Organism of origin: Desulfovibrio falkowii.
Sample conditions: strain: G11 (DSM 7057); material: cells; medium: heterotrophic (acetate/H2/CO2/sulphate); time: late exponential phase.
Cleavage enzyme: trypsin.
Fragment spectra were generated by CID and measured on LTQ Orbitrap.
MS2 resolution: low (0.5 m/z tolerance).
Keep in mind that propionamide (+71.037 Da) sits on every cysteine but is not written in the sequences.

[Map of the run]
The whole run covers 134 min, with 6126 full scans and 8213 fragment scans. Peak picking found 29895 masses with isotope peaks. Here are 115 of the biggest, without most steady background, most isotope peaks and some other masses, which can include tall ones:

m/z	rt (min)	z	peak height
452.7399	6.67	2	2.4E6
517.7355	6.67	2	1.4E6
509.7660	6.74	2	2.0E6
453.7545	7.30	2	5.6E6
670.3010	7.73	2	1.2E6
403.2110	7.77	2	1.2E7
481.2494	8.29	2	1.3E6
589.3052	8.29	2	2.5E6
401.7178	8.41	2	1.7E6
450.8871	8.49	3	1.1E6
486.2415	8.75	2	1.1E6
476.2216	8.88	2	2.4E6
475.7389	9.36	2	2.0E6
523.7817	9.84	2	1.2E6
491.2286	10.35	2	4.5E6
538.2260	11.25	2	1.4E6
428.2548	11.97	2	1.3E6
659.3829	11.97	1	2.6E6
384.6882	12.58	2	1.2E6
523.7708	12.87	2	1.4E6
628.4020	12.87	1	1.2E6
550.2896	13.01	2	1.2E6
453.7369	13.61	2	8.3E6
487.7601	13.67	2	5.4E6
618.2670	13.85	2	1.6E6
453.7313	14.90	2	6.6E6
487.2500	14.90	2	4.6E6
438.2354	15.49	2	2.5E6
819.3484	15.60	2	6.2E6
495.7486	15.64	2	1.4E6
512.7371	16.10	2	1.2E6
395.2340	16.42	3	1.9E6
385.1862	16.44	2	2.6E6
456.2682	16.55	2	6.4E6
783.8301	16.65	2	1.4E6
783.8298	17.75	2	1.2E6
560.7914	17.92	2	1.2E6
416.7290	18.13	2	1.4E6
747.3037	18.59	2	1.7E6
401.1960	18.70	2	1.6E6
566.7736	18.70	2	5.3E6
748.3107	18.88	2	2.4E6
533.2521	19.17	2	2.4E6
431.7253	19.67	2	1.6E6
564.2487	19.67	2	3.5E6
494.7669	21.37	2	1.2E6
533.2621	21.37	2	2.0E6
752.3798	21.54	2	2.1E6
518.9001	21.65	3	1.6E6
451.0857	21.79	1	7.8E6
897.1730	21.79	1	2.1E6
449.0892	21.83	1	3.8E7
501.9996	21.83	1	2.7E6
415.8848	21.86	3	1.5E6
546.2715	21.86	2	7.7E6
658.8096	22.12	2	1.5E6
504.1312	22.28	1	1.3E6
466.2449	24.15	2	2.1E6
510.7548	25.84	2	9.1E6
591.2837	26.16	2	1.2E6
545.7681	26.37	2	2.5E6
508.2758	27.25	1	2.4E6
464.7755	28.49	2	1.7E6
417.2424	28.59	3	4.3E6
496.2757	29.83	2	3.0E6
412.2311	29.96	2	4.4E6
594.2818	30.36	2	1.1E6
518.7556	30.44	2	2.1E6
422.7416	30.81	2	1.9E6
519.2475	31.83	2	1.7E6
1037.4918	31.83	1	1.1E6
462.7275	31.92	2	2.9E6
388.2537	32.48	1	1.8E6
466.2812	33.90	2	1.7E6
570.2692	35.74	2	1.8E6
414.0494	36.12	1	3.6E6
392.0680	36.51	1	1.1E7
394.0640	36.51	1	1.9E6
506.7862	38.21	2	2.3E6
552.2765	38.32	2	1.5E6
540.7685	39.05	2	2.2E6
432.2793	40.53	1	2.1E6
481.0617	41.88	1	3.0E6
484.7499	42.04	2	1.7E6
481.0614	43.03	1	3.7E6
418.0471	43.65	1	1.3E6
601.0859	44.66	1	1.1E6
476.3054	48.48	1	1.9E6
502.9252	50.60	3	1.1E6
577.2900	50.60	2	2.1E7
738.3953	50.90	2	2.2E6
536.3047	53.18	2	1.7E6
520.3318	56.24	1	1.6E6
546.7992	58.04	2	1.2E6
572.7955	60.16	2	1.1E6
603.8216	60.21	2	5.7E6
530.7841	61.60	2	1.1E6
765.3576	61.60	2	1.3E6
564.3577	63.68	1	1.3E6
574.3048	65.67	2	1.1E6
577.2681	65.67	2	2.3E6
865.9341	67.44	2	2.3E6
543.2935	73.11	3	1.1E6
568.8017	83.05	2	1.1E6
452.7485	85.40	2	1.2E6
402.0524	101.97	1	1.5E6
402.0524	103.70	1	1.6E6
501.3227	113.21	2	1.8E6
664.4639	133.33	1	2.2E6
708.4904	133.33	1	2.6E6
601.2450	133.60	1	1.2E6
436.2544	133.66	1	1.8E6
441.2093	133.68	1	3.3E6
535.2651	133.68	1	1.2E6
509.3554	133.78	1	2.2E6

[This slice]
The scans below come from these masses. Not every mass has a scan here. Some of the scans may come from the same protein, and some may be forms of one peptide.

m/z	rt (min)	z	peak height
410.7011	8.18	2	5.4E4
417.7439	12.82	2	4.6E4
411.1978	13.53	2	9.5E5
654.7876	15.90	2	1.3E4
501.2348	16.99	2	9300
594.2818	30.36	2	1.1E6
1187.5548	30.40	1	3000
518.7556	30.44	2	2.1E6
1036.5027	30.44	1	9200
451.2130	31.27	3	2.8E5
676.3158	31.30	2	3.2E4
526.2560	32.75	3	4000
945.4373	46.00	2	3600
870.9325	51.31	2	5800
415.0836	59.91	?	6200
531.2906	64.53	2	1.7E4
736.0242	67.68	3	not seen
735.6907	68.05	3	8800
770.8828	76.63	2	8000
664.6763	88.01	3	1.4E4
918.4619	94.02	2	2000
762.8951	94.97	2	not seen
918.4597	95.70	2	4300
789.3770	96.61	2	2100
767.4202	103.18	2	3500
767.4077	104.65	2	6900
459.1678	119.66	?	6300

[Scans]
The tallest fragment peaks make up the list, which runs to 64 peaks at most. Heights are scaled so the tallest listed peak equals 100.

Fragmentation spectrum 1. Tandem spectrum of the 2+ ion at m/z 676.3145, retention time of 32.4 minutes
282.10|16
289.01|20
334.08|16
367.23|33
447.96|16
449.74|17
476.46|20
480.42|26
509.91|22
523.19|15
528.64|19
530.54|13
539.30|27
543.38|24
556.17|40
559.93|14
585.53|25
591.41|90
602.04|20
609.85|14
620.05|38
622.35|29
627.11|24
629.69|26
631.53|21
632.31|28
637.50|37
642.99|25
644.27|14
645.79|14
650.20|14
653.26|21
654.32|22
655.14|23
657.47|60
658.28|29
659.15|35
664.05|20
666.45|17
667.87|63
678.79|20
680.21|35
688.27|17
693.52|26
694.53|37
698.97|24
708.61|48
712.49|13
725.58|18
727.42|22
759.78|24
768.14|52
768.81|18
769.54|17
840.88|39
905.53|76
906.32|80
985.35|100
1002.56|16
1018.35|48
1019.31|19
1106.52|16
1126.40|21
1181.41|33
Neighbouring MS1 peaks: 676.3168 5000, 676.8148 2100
Matched peaks: b3 (334.08); y3 (367.23); y9++ (509.91); y5 (539.30); y10++ (591.41); y6 (653.26); y7 (768.14); y8 (905.53); b9 (985.35); y9 (1018.35); y9 isotope (1019.31); y10 (1181.41)
Best hit: VAYLHDNGDYGK, 99%
Protein: Branched-chain amino acid ABC transporter substrate-binding protein (Defa_08580, A0ABQ0E7C3)

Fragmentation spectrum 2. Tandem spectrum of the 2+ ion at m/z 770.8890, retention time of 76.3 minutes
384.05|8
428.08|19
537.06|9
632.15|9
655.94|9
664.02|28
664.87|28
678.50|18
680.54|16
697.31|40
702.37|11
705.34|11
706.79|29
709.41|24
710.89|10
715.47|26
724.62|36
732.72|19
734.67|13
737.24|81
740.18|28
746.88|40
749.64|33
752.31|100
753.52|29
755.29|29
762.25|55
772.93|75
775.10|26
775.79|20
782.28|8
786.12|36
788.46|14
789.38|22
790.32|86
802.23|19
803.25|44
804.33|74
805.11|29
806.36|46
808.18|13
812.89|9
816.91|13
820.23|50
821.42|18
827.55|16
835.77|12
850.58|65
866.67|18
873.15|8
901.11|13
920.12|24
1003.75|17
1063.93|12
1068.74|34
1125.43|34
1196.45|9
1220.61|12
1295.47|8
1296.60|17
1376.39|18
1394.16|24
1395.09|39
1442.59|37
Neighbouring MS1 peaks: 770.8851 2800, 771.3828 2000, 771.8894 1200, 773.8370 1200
Matched peaks: y6 (737.24); p-H2O++ (762.25); b9 (804.33); y7 (850.58); y9 (1068.74); y10 (1125.43); y11 (1196.45); b13 (1295.47)
Best hit: TGDAAGM[+15.9949]ALSIYQVK, 99%
Protein: Branched-chain amino acid ABC transporter substrate-binding protein (Defa_08580, A0ABQ0E7C3)

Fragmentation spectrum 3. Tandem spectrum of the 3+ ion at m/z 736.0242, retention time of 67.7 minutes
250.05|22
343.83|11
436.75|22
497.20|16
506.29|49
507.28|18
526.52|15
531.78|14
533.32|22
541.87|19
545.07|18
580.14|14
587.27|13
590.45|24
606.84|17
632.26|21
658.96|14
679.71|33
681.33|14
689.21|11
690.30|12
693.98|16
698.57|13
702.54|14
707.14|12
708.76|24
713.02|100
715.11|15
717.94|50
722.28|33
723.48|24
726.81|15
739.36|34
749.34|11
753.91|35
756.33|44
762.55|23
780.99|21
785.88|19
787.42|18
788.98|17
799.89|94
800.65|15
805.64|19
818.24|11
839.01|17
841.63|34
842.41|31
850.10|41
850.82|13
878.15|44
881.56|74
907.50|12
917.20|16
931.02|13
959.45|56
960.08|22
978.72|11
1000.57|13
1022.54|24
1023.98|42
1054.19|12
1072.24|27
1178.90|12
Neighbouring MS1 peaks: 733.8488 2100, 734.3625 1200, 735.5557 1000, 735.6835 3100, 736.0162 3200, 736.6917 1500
Matched peaks: y4 (506.29); y4 isotope (507.28); y12++ (713.02); y13++ (756.33); y14++ (799.89); b16-H2O++ (841.63); b16++ (850.10); y15++ (881.56); y16++ (931.02); y17++ (959.45); y18++ (1023.98)
Best hit: ASEGVYSSYPKDTSNLPAYR at M+1, 90%
Protein: Branched-chain amino acid ABC transporter substrate-binding protein (Defa_08580, A0ABQ0E7C3)

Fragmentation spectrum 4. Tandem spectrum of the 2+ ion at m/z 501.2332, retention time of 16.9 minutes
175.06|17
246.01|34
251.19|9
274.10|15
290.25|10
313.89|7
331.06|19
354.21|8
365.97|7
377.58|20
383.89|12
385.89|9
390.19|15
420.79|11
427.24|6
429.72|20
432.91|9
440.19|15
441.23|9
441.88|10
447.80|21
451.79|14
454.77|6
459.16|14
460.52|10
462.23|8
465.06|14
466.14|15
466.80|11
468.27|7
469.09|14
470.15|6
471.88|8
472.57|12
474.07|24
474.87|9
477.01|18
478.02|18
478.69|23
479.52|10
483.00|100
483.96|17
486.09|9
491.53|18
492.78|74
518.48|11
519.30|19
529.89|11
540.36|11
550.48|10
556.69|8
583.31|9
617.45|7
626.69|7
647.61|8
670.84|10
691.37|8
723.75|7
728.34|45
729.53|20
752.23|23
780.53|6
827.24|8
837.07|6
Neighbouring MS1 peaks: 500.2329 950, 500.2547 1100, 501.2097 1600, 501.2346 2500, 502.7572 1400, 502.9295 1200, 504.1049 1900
Matched peaks: y1 (175.06); a2 (246.01); b2 (274.10); y2 (290.25); b3 (331.06); y3 (427.24); b4 (462.23); y4 (540.36); y6 (728.34); y6 isotope (729.53); b7 or y7 (827.24)
Best hit: CVGMIHDR, 99%
Protein: Elongation factor G (fusA_1, A0ABQ0E4N5)

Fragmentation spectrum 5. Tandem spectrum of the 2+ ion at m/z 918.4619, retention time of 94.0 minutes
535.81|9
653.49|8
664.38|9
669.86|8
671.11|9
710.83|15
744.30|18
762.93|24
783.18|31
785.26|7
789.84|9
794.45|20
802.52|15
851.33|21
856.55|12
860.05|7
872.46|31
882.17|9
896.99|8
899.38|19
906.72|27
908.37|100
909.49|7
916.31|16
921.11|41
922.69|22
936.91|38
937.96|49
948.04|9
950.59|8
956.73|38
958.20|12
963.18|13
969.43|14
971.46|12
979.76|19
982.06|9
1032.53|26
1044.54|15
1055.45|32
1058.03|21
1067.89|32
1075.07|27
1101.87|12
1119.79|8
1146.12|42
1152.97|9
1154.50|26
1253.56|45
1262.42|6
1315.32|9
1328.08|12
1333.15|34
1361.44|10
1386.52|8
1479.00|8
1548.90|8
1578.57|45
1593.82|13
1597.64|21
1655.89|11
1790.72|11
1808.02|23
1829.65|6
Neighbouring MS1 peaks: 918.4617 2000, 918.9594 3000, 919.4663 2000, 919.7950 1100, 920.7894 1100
Matched peaks: b6-H2O (664.38); y15++ (789.84); y7 (794.45); y8 (851.33); y9 (908.37); y10 (1055.45); y11 (1154.50); y12 (1253.56); y15 (1578.57)
Best hit: EQPDIVVFGGYQPTASK, 99%
Protein: Branched-chain amino acid ABC transporter substrate-binding protein (Defa_08580, A0ABQ0E7C3)

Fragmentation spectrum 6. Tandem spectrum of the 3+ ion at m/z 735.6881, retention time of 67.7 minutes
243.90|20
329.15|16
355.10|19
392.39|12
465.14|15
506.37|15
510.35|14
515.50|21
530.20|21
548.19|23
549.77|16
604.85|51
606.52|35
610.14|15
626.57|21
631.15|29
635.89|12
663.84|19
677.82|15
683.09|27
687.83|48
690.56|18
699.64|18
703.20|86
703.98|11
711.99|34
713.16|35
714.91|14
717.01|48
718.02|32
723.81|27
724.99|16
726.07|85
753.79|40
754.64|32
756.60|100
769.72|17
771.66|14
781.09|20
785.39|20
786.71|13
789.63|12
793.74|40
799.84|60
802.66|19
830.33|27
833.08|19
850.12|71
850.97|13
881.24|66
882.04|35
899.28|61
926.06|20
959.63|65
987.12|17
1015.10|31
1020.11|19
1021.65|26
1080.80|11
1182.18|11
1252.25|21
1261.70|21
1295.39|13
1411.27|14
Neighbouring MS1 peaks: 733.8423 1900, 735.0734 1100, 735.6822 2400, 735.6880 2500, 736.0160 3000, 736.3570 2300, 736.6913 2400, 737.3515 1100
Matched peaks: y4 (506.37); y11++ (631.15); y18+++ (683.09); y19+++ (711.99); y12++ (713.16); y13++ (756.60); b15++ (793.74); y14++ (799.84); b16++ (850.12); y15++ (881.24); b17++ (899.28); y17++ (959.63); y11 (1261.70)
Best hit: ASEGVYSSYPKDTSNLPAYR, 90%
Protein: Branched-chain amino acid ABC transporter substrate-binding protein (Defa_08580, A0ABQ0E7C3)

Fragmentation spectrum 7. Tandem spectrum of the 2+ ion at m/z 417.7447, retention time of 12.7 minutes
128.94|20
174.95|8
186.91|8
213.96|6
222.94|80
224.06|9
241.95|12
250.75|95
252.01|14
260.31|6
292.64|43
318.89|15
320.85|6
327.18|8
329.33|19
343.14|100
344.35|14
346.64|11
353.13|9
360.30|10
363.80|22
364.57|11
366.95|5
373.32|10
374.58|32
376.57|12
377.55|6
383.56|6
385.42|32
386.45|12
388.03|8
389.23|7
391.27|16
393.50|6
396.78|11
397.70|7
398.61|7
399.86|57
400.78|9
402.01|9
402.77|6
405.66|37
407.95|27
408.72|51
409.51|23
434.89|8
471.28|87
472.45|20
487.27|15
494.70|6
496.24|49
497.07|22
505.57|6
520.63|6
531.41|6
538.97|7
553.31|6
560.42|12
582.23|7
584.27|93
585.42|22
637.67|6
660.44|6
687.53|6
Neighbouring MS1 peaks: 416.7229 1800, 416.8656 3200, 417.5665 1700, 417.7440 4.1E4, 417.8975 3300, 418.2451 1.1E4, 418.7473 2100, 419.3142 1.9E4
Matched peaks: y1 (174.95); a2 (222.94); y5++ (292.64); y3 (343.14); y6++ (374.58); p-H2O++ (408.72); y4 (471.28); y4 isotope (472.45); y5 (584.27); y5 isotope (585.42); b6 (660.44)
Best hit: SYLKPAR, 95%
Protein: Class II fructose-1,6-bisphosphate aldolase (fba, A0ABQ0EBT1)

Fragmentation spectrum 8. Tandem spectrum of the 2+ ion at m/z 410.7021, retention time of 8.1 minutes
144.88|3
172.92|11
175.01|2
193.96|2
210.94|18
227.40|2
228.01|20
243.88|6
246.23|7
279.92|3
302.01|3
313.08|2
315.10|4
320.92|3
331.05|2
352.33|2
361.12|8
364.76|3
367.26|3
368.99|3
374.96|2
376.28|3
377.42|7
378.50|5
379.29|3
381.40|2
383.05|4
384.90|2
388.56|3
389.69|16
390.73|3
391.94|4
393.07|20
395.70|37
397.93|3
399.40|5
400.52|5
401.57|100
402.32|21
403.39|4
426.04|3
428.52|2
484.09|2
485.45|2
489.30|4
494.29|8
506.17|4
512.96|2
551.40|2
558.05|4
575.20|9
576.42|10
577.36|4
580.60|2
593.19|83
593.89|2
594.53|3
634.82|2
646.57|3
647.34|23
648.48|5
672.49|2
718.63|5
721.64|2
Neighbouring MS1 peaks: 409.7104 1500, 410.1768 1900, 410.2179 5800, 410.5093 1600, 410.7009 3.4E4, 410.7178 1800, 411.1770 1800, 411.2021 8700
Matched peaks: y1 (175.01); b2-NH3 (210.94); b2 (228.01); y2 (246.23); b3 (315.10); p-H2O++ (401.57); y4 (506.17); b5 (575.20); y5 (593.19)
Best hit: VQSMEAR, 99%
Protein: Elongation factor G (fusA_1, A0ABQ0E4N5)

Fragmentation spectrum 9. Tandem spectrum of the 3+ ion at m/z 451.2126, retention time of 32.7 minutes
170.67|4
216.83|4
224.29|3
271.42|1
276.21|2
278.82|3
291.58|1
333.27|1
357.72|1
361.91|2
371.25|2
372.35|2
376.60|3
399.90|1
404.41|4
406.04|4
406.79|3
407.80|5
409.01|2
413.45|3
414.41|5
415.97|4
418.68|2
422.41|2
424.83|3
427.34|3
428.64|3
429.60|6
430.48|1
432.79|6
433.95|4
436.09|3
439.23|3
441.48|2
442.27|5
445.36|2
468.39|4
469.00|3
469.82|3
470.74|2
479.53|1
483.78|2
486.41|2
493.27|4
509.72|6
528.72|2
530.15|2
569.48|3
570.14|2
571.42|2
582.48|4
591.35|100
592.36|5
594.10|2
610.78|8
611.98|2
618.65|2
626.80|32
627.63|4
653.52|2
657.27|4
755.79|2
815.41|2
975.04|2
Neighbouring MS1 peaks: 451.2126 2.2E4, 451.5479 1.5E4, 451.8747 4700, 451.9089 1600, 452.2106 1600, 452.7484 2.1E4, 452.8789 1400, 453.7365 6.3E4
Matched peaks: b9++ (493.27); y9++ (509.72); y10++ (591.35); y11++ (626.80)
Best hit: VAYLHDNGDYGK, 99%
Protein: Branched-chain amino acid ABC transporter substrate-binding protein (Defa_08580, A0ABQ0E7C3)

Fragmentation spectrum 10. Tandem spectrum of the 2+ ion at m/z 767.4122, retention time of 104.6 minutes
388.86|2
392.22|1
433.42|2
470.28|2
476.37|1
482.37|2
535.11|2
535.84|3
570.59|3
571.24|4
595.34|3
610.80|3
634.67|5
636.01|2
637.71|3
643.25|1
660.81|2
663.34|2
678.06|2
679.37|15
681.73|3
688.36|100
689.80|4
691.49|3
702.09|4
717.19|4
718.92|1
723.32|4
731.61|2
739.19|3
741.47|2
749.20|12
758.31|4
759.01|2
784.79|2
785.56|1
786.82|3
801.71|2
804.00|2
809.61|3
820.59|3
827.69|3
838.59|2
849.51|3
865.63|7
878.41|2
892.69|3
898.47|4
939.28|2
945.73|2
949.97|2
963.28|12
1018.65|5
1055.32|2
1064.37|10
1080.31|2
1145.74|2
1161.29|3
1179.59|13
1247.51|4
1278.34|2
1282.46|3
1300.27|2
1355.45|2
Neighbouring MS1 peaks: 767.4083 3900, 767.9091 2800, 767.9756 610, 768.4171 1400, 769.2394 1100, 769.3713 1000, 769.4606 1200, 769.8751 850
Matched peaks: b6 (571.24); y5 (595.34); y13-H2O++ or y6-NH3 (679.37); y13++ (688.36); p-H2O++ (758.31); y8-NH3 (849.51); y9 (963.28); y10 (1064.37); y11 (1179.59); b13-H2O (1282.46)
Best hit: SAPVDTPLGTLTFSK, 99%
Protein: Branched-chain amino acid ABC transporter substrate-binding protein (Defa_08580, A0ABQ0E7C3)

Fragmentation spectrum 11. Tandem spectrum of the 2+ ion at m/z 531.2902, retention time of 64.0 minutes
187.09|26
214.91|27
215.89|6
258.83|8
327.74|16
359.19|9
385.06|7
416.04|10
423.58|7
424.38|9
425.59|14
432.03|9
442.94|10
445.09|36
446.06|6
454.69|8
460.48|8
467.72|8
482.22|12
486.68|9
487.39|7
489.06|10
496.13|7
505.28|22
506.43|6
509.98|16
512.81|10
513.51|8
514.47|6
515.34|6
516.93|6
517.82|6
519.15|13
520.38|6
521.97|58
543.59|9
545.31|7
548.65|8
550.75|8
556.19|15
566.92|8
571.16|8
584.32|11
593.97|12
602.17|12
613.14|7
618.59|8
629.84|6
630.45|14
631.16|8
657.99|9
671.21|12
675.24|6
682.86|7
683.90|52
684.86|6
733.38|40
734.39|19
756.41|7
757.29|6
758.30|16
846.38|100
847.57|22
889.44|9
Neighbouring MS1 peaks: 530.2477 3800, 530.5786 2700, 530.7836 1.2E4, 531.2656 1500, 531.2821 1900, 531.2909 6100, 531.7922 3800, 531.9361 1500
Matched peaks: y3 (359.19); b4 (432.03); y8++ (445.09); b5 (489.06); p-H2O++ (521.97); y5-NH3 (556.19); b6-H2O (584.32); b6 (602.17); y6 (630.45); a7 (675.24); b8-H2O (756.41); y7 (758.30); y8 (889.44)
Best hit: ATMQGLTALR, 99%
Protein: Small ribosomal subunit protein uS5 (rpsE, A0ABQ0E9I7)

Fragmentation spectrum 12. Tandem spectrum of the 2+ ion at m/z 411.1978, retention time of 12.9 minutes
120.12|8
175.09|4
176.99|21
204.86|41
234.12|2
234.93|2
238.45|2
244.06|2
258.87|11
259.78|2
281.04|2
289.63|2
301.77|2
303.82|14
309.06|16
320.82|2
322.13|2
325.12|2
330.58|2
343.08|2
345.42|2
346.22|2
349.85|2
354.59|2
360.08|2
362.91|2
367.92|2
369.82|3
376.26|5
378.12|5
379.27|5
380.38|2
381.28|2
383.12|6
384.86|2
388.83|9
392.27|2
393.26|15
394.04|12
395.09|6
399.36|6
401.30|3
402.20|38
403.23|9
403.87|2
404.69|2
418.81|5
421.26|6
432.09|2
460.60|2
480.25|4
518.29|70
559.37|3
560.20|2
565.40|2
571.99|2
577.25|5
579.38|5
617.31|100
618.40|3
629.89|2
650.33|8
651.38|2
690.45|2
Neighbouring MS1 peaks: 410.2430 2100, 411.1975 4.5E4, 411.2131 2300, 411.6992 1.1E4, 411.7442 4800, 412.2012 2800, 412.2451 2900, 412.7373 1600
Matched peaks: imm(F) (120.12); y1 (175.09); a2 (176.99); b2 (204.86); b3 (303.82); y5++ (309.06); p-H2O++ (402.20); y4 (518.29); y5 (617.31); y5 isotope (618.40)
Best hit: GFVDNNR, 99%
Protein: Branched-chain amino acid ABC transporter substrate-binding protein (Defa_08580, A0ABQ0E7C3)

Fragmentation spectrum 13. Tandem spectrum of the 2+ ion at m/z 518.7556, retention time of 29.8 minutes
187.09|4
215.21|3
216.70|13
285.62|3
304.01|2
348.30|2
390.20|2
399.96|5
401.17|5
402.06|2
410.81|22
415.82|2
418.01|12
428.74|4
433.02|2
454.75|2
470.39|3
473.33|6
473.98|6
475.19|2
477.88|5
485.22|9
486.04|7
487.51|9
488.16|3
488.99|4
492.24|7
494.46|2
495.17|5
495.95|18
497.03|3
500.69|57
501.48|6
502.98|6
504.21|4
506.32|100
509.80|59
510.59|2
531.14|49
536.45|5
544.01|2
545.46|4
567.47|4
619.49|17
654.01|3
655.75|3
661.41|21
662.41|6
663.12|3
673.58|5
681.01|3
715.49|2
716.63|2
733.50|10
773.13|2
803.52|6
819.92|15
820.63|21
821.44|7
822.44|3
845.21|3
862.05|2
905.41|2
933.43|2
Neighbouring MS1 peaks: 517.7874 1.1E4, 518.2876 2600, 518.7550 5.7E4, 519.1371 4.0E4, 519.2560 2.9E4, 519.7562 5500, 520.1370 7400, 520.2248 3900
Matched peaks: b3 (304.01); b4-NH3 (401.17); y7++ (410.81); b4 (418.01); y4 (506.32); p-H2O++ (509.80); b5 (531.14); y5 (619.49); y6 (733.50); y7-NH3 (803.52); y7 (820.63); y7 isotope (821.44)
Best hit: DTSNLPAYR, 99%
Protein: Branched-chain amino acid ABC transporter substrate-binding protein (Defa_08580, A0ABQ0E7C3)

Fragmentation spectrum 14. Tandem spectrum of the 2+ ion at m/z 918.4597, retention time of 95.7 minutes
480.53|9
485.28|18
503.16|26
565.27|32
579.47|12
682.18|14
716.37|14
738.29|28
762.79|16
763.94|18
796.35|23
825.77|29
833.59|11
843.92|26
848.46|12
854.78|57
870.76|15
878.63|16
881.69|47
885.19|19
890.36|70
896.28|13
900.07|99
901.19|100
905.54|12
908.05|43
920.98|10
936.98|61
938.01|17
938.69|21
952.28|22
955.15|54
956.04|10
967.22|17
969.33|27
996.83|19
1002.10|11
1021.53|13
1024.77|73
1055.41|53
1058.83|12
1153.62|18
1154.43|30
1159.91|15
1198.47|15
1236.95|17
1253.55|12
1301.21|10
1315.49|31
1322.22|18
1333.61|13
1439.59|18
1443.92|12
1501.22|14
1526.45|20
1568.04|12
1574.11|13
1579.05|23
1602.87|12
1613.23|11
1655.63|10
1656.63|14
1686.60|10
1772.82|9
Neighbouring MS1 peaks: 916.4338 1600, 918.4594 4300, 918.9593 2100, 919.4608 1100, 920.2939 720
Same precursor as scan 5, but 2 min later. Recurring here: that scan's y10, y11 and y12.
Matched peaks: y5 (503.16); b5-H2O (565.27); b6 (682.18); y10 (1055.41); y11 (1154.43); y12 (1253.55); b12-H2O (1315.49); b12 (1333.61)
Best hit: EQPDIVVFGGYQPTASK, 90%
Protein: Branched-chain amino acid ABC transporter substrate-binding protein (Defa_08580, A0ABQ0E7C3)

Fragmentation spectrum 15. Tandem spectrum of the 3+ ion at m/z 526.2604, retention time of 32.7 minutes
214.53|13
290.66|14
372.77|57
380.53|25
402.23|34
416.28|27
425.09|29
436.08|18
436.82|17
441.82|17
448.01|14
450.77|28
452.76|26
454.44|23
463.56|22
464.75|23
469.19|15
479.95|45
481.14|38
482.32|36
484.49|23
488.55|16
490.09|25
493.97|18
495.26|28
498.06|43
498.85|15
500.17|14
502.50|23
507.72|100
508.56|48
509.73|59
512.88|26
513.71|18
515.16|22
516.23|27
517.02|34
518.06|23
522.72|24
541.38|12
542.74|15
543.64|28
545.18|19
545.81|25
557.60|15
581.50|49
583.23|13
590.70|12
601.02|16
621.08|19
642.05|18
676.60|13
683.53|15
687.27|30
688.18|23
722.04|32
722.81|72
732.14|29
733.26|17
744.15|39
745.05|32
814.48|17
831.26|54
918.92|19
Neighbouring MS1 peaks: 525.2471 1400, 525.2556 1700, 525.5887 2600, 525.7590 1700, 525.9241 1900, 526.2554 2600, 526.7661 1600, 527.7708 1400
Matched peaks: y6++ (372.77); b9++ (416.28); y8++ (450.77); y4 (493.97); b10++ (498.06); y9++ (515.16); b11++ (541.38); y13++ (687.27); y14++ (722.81); b8 (732.14); b8 isotope (733.26); y6 (744.15); b9 (831.26)
Best hit: MAGKASEGVYSSYPK at M+2, 98%
Protein: Branched-chain amino acid ABC transporter substrate-binding protein (Defa_08580, A0ABQ0E7C3)

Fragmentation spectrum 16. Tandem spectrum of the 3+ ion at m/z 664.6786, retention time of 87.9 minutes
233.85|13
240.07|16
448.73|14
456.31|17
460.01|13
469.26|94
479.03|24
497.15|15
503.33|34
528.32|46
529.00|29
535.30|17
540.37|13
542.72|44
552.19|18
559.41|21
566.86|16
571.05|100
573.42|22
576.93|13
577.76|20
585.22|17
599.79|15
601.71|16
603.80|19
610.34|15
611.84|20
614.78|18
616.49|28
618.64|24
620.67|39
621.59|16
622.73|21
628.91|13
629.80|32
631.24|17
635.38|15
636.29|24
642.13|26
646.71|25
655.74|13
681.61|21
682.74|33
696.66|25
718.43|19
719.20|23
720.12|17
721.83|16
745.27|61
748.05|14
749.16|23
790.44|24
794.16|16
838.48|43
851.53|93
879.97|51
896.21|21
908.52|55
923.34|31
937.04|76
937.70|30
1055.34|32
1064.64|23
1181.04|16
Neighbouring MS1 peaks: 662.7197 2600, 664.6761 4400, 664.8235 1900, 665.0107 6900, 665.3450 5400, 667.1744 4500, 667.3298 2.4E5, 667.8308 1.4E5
Against scan 5, this peptide measures about 156.10 Da heavier. Shared peaks include scan 5's y8, y9 and y10.
Matched peaks: b8++ (469.26); y5 (503.33); y10++ (528.32); b9++ (542.72); y11++ (577.76); b11++ (599.79); y6 (631.24); b12++ (681.61); b13++ (745.27); b14++ (794.16); b7 (838.48); y8 (851.53); b16++ (879.97); y9 (908.52); b17++ (923.34); b8 (937.70); y10 (1055.34)
Best hit: REQPDIVVFGGYQPTASK, 99%
Protein: Branched-chain amino acid ABC transporter substrate-binding protein (Defa_08580, A0ABQ0E7C3)

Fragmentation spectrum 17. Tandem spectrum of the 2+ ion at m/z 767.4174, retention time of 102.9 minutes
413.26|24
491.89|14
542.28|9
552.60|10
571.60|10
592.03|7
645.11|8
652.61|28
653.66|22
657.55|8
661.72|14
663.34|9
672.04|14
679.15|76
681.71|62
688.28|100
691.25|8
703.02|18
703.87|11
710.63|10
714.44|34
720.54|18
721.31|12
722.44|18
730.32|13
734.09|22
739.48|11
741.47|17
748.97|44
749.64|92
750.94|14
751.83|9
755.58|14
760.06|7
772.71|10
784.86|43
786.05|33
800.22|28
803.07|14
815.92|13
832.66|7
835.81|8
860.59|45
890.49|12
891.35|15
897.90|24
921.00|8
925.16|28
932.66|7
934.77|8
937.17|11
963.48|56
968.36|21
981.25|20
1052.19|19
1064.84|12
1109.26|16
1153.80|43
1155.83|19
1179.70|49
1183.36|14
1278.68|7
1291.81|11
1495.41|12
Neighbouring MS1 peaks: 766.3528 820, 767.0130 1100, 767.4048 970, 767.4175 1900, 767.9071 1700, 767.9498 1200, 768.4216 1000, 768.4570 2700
The same precursor as scan 10, but 2 min earlier. Recurring here: that scan's y9, y10, y11 and y13++.
Matched peaks: y13++ (688.28); y9 (963.48); y10 (1064.84); b12 (1153.80); y11 (1179.70); y12 (1278.68)
Best hit: SAPVDTPLGTLTFSK, 90%
Protein: Branched-chain amino acid ABC transporter substrate-binding protein (Defa_08580, A0ABQ0E7C3)

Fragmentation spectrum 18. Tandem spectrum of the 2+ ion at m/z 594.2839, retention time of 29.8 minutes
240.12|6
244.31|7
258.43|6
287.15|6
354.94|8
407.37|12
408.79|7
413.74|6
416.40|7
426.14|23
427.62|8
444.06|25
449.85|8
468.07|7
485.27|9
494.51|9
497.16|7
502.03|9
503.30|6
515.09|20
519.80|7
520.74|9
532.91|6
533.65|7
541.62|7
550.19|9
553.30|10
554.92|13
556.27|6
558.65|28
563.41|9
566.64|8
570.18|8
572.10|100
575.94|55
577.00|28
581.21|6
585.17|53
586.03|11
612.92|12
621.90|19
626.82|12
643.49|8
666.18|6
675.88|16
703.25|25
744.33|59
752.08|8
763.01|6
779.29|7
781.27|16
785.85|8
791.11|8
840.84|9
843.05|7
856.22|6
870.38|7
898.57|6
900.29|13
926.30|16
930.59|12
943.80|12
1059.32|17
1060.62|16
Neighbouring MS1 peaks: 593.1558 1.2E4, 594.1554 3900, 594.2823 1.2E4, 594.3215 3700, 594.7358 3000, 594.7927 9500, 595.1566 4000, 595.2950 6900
Matched peaks: y2 (244.31); y3 (407.37); b5-H2O (426.14); b5 (444.06); y10++ (558.65); y5 (581.21); p-H2O++ (585.17); y6 (744.33); b8 (781.27); y8 (900.29); b9-H2O (926.30)
Best hit: ASEGVYSSYPK, 99%
Protein: Branched-chain amino acid ABC transporter substrate-binding protein (Defa_08580, A0ABQ0E7C3)

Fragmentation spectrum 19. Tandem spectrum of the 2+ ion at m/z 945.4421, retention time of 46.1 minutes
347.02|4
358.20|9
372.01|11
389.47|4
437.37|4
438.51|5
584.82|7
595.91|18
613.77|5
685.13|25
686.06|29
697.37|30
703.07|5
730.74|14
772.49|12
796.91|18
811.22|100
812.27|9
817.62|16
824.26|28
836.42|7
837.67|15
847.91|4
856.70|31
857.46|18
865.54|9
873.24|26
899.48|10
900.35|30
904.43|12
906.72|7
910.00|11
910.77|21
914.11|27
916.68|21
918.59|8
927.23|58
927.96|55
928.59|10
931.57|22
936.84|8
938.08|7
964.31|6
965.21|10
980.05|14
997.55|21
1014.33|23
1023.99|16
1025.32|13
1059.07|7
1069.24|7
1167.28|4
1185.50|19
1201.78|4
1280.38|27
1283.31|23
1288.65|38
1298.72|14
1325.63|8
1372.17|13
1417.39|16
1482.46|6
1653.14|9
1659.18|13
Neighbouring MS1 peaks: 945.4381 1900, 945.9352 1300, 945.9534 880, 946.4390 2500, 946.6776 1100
Matched peaks: b3 (372.01); y3 (389.47); b6-H2O (685.13); b6 (703.07); y7 (817.62); y8 (931.57); b10-NH3 (1185.50); y11 (1288.65)
Best hit: QENTETQQNELGEIEK, 99%
Protein: Small ribosomal subunit protein uS5 (rpsE, A0ABQ0E9I7)

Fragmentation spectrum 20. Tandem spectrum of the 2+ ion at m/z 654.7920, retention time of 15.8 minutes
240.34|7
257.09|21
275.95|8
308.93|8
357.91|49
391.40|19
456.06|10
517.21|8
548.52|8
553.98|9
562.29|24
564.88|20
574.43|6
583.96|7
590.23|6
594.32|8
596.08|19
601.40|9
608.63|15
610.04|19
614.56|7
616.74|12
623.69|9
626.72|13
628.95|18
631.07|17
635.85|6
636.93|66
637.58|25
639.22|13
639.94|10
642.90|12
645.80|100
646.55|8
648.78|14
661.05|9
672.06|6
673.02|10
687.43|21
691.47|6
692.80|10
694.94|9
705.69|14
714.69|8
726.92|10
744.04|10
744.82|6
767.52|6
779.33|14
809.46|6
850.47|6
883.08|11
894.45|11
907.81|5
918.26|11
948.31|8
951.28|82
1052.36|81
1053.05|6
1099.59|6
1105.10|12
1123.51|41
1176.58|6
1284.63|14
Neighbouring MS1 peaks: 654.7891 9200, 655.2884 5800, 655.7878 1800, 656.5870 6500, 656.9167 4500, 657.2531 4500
Matched peaks: b3 (257.09); y2 (275.95); b4 (357.91); y10++ (562.29); b7 (631.07); p-H2O++ (645.80); y6 (779.33); y7 (894.45); b9 (918.26); y8 (951.28); y9 (1052.36); y10 (1123.51); y11-H2O (1176.58)
Best hit: NAATGDTLCDEK, 99%
Protein: Elongation factor G (fusA_1, A0ABQ0E4N5)

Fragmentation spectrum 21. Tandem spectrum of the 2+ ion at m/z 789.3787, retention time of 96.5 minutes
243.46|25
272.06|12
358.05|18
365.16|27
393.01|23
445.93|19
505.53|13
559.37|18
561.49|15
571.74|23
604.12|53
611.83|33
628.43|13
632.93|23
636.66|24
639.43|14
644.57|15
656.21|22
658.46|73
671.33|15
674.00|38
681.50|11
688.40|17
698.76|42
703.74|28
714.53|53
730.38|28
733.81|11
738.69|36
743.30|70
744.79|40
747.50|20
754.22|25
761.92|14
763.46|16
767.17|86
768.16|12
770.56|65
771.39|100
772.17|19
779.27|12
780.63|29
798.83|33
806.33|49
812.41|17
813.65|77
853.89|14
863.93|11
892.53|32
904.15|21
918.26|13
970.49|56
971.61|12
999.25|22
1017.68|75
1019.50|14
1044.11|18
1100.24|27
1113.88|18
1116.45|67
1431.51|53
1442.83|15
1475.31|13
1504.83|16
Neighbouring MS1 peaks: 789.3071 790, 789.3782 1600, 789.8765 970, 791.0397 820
Matched peaks: y3 (393.01); b6-H2O (656.21); b6 (674.00); y8 (904.15); b8 (918.26); b9-H2O (999.25); y10 (1116.45); b13 (1431.51)
Best hit: GQEFLVEDVPADMK, 90%
Protein: Elongation factor G (fusA_1, A0ABQ0E4N5)

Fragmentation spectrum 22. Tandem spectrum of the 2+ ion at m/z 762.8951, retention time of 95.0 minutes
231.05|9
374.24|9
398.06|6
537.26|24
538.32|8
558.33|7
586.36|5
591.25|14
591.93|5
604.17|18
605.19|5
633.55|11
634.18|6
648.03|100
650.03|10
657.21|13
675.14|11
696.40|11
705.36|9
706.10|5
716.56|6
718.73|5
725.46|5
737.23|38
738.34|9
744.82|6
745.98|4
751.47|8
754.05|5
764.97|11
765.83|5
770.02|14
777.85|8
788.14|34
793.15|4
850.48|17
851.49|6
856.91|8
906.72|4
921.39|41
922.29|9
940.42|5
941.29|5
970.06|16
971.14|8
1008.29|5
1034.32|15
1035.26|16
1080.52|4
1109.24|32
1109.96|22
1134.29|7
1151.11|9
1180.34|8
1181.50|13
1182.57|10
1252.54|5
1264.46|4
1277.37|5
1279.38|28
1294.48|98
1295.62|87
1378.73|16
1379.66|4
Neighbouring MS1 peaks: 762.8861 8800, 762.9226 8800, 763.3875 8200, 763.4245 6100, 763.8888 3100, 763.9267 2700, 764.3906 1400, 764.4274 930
Compared with scan 2, the neutral mass is about 15.99 Da lighter. Recurring here: scan 2's y6 and y7. Shifted by that mass: scan 2's b9 to 788.14, b13 to 1279.38, y10 to 1109.24, y11 to 1180.34.
Matched peaks: y3 (374.24); b5-H2O (398.06); y4 (537.26); y4 isotope (538.32); b7 (604.17); b7 isotope (605.19); y5 (650.03); b8-H2O (657.21); b8 (675.14); y6 (737.23); y6 isotope (738.34); b9 (788.14); y7 (850.48); y7 isotope (851.49); y8 (921.39); y8 isotope (922.29); y10 (1109.24); y11 (1180.34); b13 (1279.38); b14 (1378.73); b14 isotope (1379.66)
Best hit: TGDAAGMALSIYQVK, 90%
Protein: Branched-chain amino acid ABC transporter substrate-binding protein (Defa_08580, A0ABQ0E7C3)

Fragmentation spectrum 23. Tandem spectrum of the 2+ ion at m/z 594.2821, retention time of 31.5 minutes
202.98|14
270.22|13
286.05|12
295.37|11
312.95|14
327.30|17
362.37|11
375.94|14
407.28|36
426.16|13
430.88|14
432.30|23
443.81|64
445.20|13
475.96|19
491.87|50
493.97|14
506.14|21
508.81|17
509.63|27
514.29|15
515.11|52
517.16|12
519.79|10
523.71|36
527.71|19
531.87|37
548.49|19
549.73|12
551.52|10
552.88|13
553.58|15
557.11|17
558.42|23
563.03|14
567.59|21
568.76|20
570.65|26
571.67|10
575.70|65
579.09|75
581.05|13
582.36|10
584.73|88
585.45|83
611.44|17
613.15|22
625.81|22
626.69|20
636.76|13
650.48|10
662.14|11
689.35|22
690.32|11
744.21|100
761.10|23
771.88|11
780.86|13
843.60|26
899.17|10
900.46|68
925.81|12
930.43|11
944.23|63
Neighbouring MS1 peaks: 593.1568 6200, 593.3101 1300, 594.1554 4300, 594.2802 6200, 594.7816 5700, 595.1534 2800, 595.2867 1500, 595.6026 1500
The same precursor as scan 18, but 2 min later. Shared peaks include that scan's y3, y5, y6 and y8.
Matched peaks: y3 (407.28); b5-H2O (426.16); y9++ (515.11); y5 (581.05); p-H2O++ (585.45); y6 (744.21); y8 (900.46); b9 (944.23)
Best hit: ASEGVYSSYPK, 99%
Protein: Branched-chain amino acid ABC transporter substrate-binding protein (Defa_08580, A0ABQ0E7C3)

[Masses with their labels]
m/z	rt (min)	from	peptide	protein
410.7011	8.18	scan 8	VQSMEAR	Elongation factor G (A0ABQ0E4N5)
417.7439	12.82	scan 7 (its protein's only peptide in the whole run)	SYLKPAR	fba (rests on one peptide)
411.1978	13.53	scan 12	GFVDNNR	Branched-chain amino acid ABC transporter substrate-binding protein (A0ABQ0E7C3)
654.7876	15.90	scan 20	NAATGDTLCDEK	Elongation factor G (A0ABQ0E4N5)
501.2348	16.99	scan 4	CVGMIHDR	Elongation factor G (A0ABQ0E4N5)
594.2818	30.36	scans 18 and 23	ASEGVYSSYPK	Branched-chain amino acid ABC transporter substrate-binding protein (A0ABQ0E7C3)
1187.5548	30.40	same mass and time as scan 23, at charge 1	ASEGVYSSYPK	Branched-chain amino acid ABC transporter substrate-binding protein (A0ABQ0E7C3)
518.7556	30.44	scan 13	DTSNLPAYR	Branched-chain amino acid ABC transporter substrate-binding protein (A0ABQ0E7C3)
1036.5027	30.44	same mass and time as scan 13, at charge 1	DTSNLPAYR	Branched-chain amino acid ABC transporter substrate-binding protein (A0ABQ0E7C3)
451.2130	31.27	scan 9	VAYLHDNGDYGK	Branched-chain amino acid ABC transporter substrate-binding protein (A0ABQ0E7C3)
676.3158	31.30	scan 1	VAYLHDNGDYGK	Branched-chain amino acid ABC transporter substrate-binding protein (A0ABQ0E7C3)
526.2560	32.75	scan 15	MAGKASEGVYSSYPK at M+2	Branched-chain amino acid ABC transporter substrate-binding protein (A0ABQ0E7C3)
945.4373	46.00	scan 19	QENTETQQNELGEIEK	rpsE
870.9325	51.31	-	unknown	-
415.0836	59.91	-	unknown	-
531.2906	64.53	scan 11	ATMQGLTALR	rpsE
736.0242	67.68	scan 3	ASEGVYSSYPKDTSNLPAYR at M+1	Branched-chain amino acid ABC transporter substrate-binding protein (A0ABQ0E7C3)
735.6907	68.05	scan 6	ASEGVYSSYPKDTSNLPAYR	Branched-chain amino acid ABC transporter substrate-binding protein (A0ABQ0E7C3)
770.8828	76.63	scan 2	TGDAAGM[+15.9949]ALSIYQVK	Branched-chain amino acid ABC transporter substrate-binding protein (A0ABQ0E7C3)
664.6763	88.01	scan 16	REQPDIVVFGGYQPTASK	Branched-chain amino acid ABC transporter substrate-binding protein (A0ABQ0E7C3)
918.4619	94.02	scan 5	EQPDIVVFGGYQPTASK	Branched-chain amino acid ABC transporter substrate-binding protein (A0ABQ0E7C3)
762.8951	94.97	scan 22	TGDAAGMALSIYQVK	Branched-chain amino acid ABC transporter substrate-binding protein (A0ABQ0E7C3)
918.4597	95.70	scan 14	EQPDIVVFGGYQPTASK	Branched-chain amino acid ABC transporter substrate-binding protein (A0ABQ0E7C3)
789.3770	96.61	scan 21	GQEFLVEDVPADMK	Elongation factor G (A0ABQ0E4N5)
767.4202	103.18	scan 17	SAPVDTPLGTLTFSK	Branched-chain amino acid ABC transporter substrate-binding protein (A0ABQ0E7C3)
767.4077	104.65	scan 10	SAPVDTPLGTLTFSK	Branched-chain amino acid ABC transporter substrate-binding protein (A0ABQ0E7C3)
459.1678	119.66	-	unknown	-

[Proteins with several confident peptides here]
- Scans 1, 2, 3, 5, 6, 9, 10, 12, 13, 14, 15, 16, 17, 18, 22 and 23: 10 peptides of Branched-chain amino acid ABC transporter substrate-binding protein (Defa_08580, A0ABQ0E7C3). These scans cover residues 166-184, 216-233, 261-284 and 333-362 of its 376 residues.
- Scans 4, 8, 20 and 21: 4 peptides of Elongation factor G (fusA_1, A0ABQ0E4N5). These scans cover residues 147-154, 192-205, 383-394 and 630-636 of its 692 residues.
- Scans 11 and 19: 2 peptides of Small ribosomal subunit protein uS5 (rpsE, A0ABQ0E9I7). These scans cover residues 3-18 and 143-152 of its 170 residues.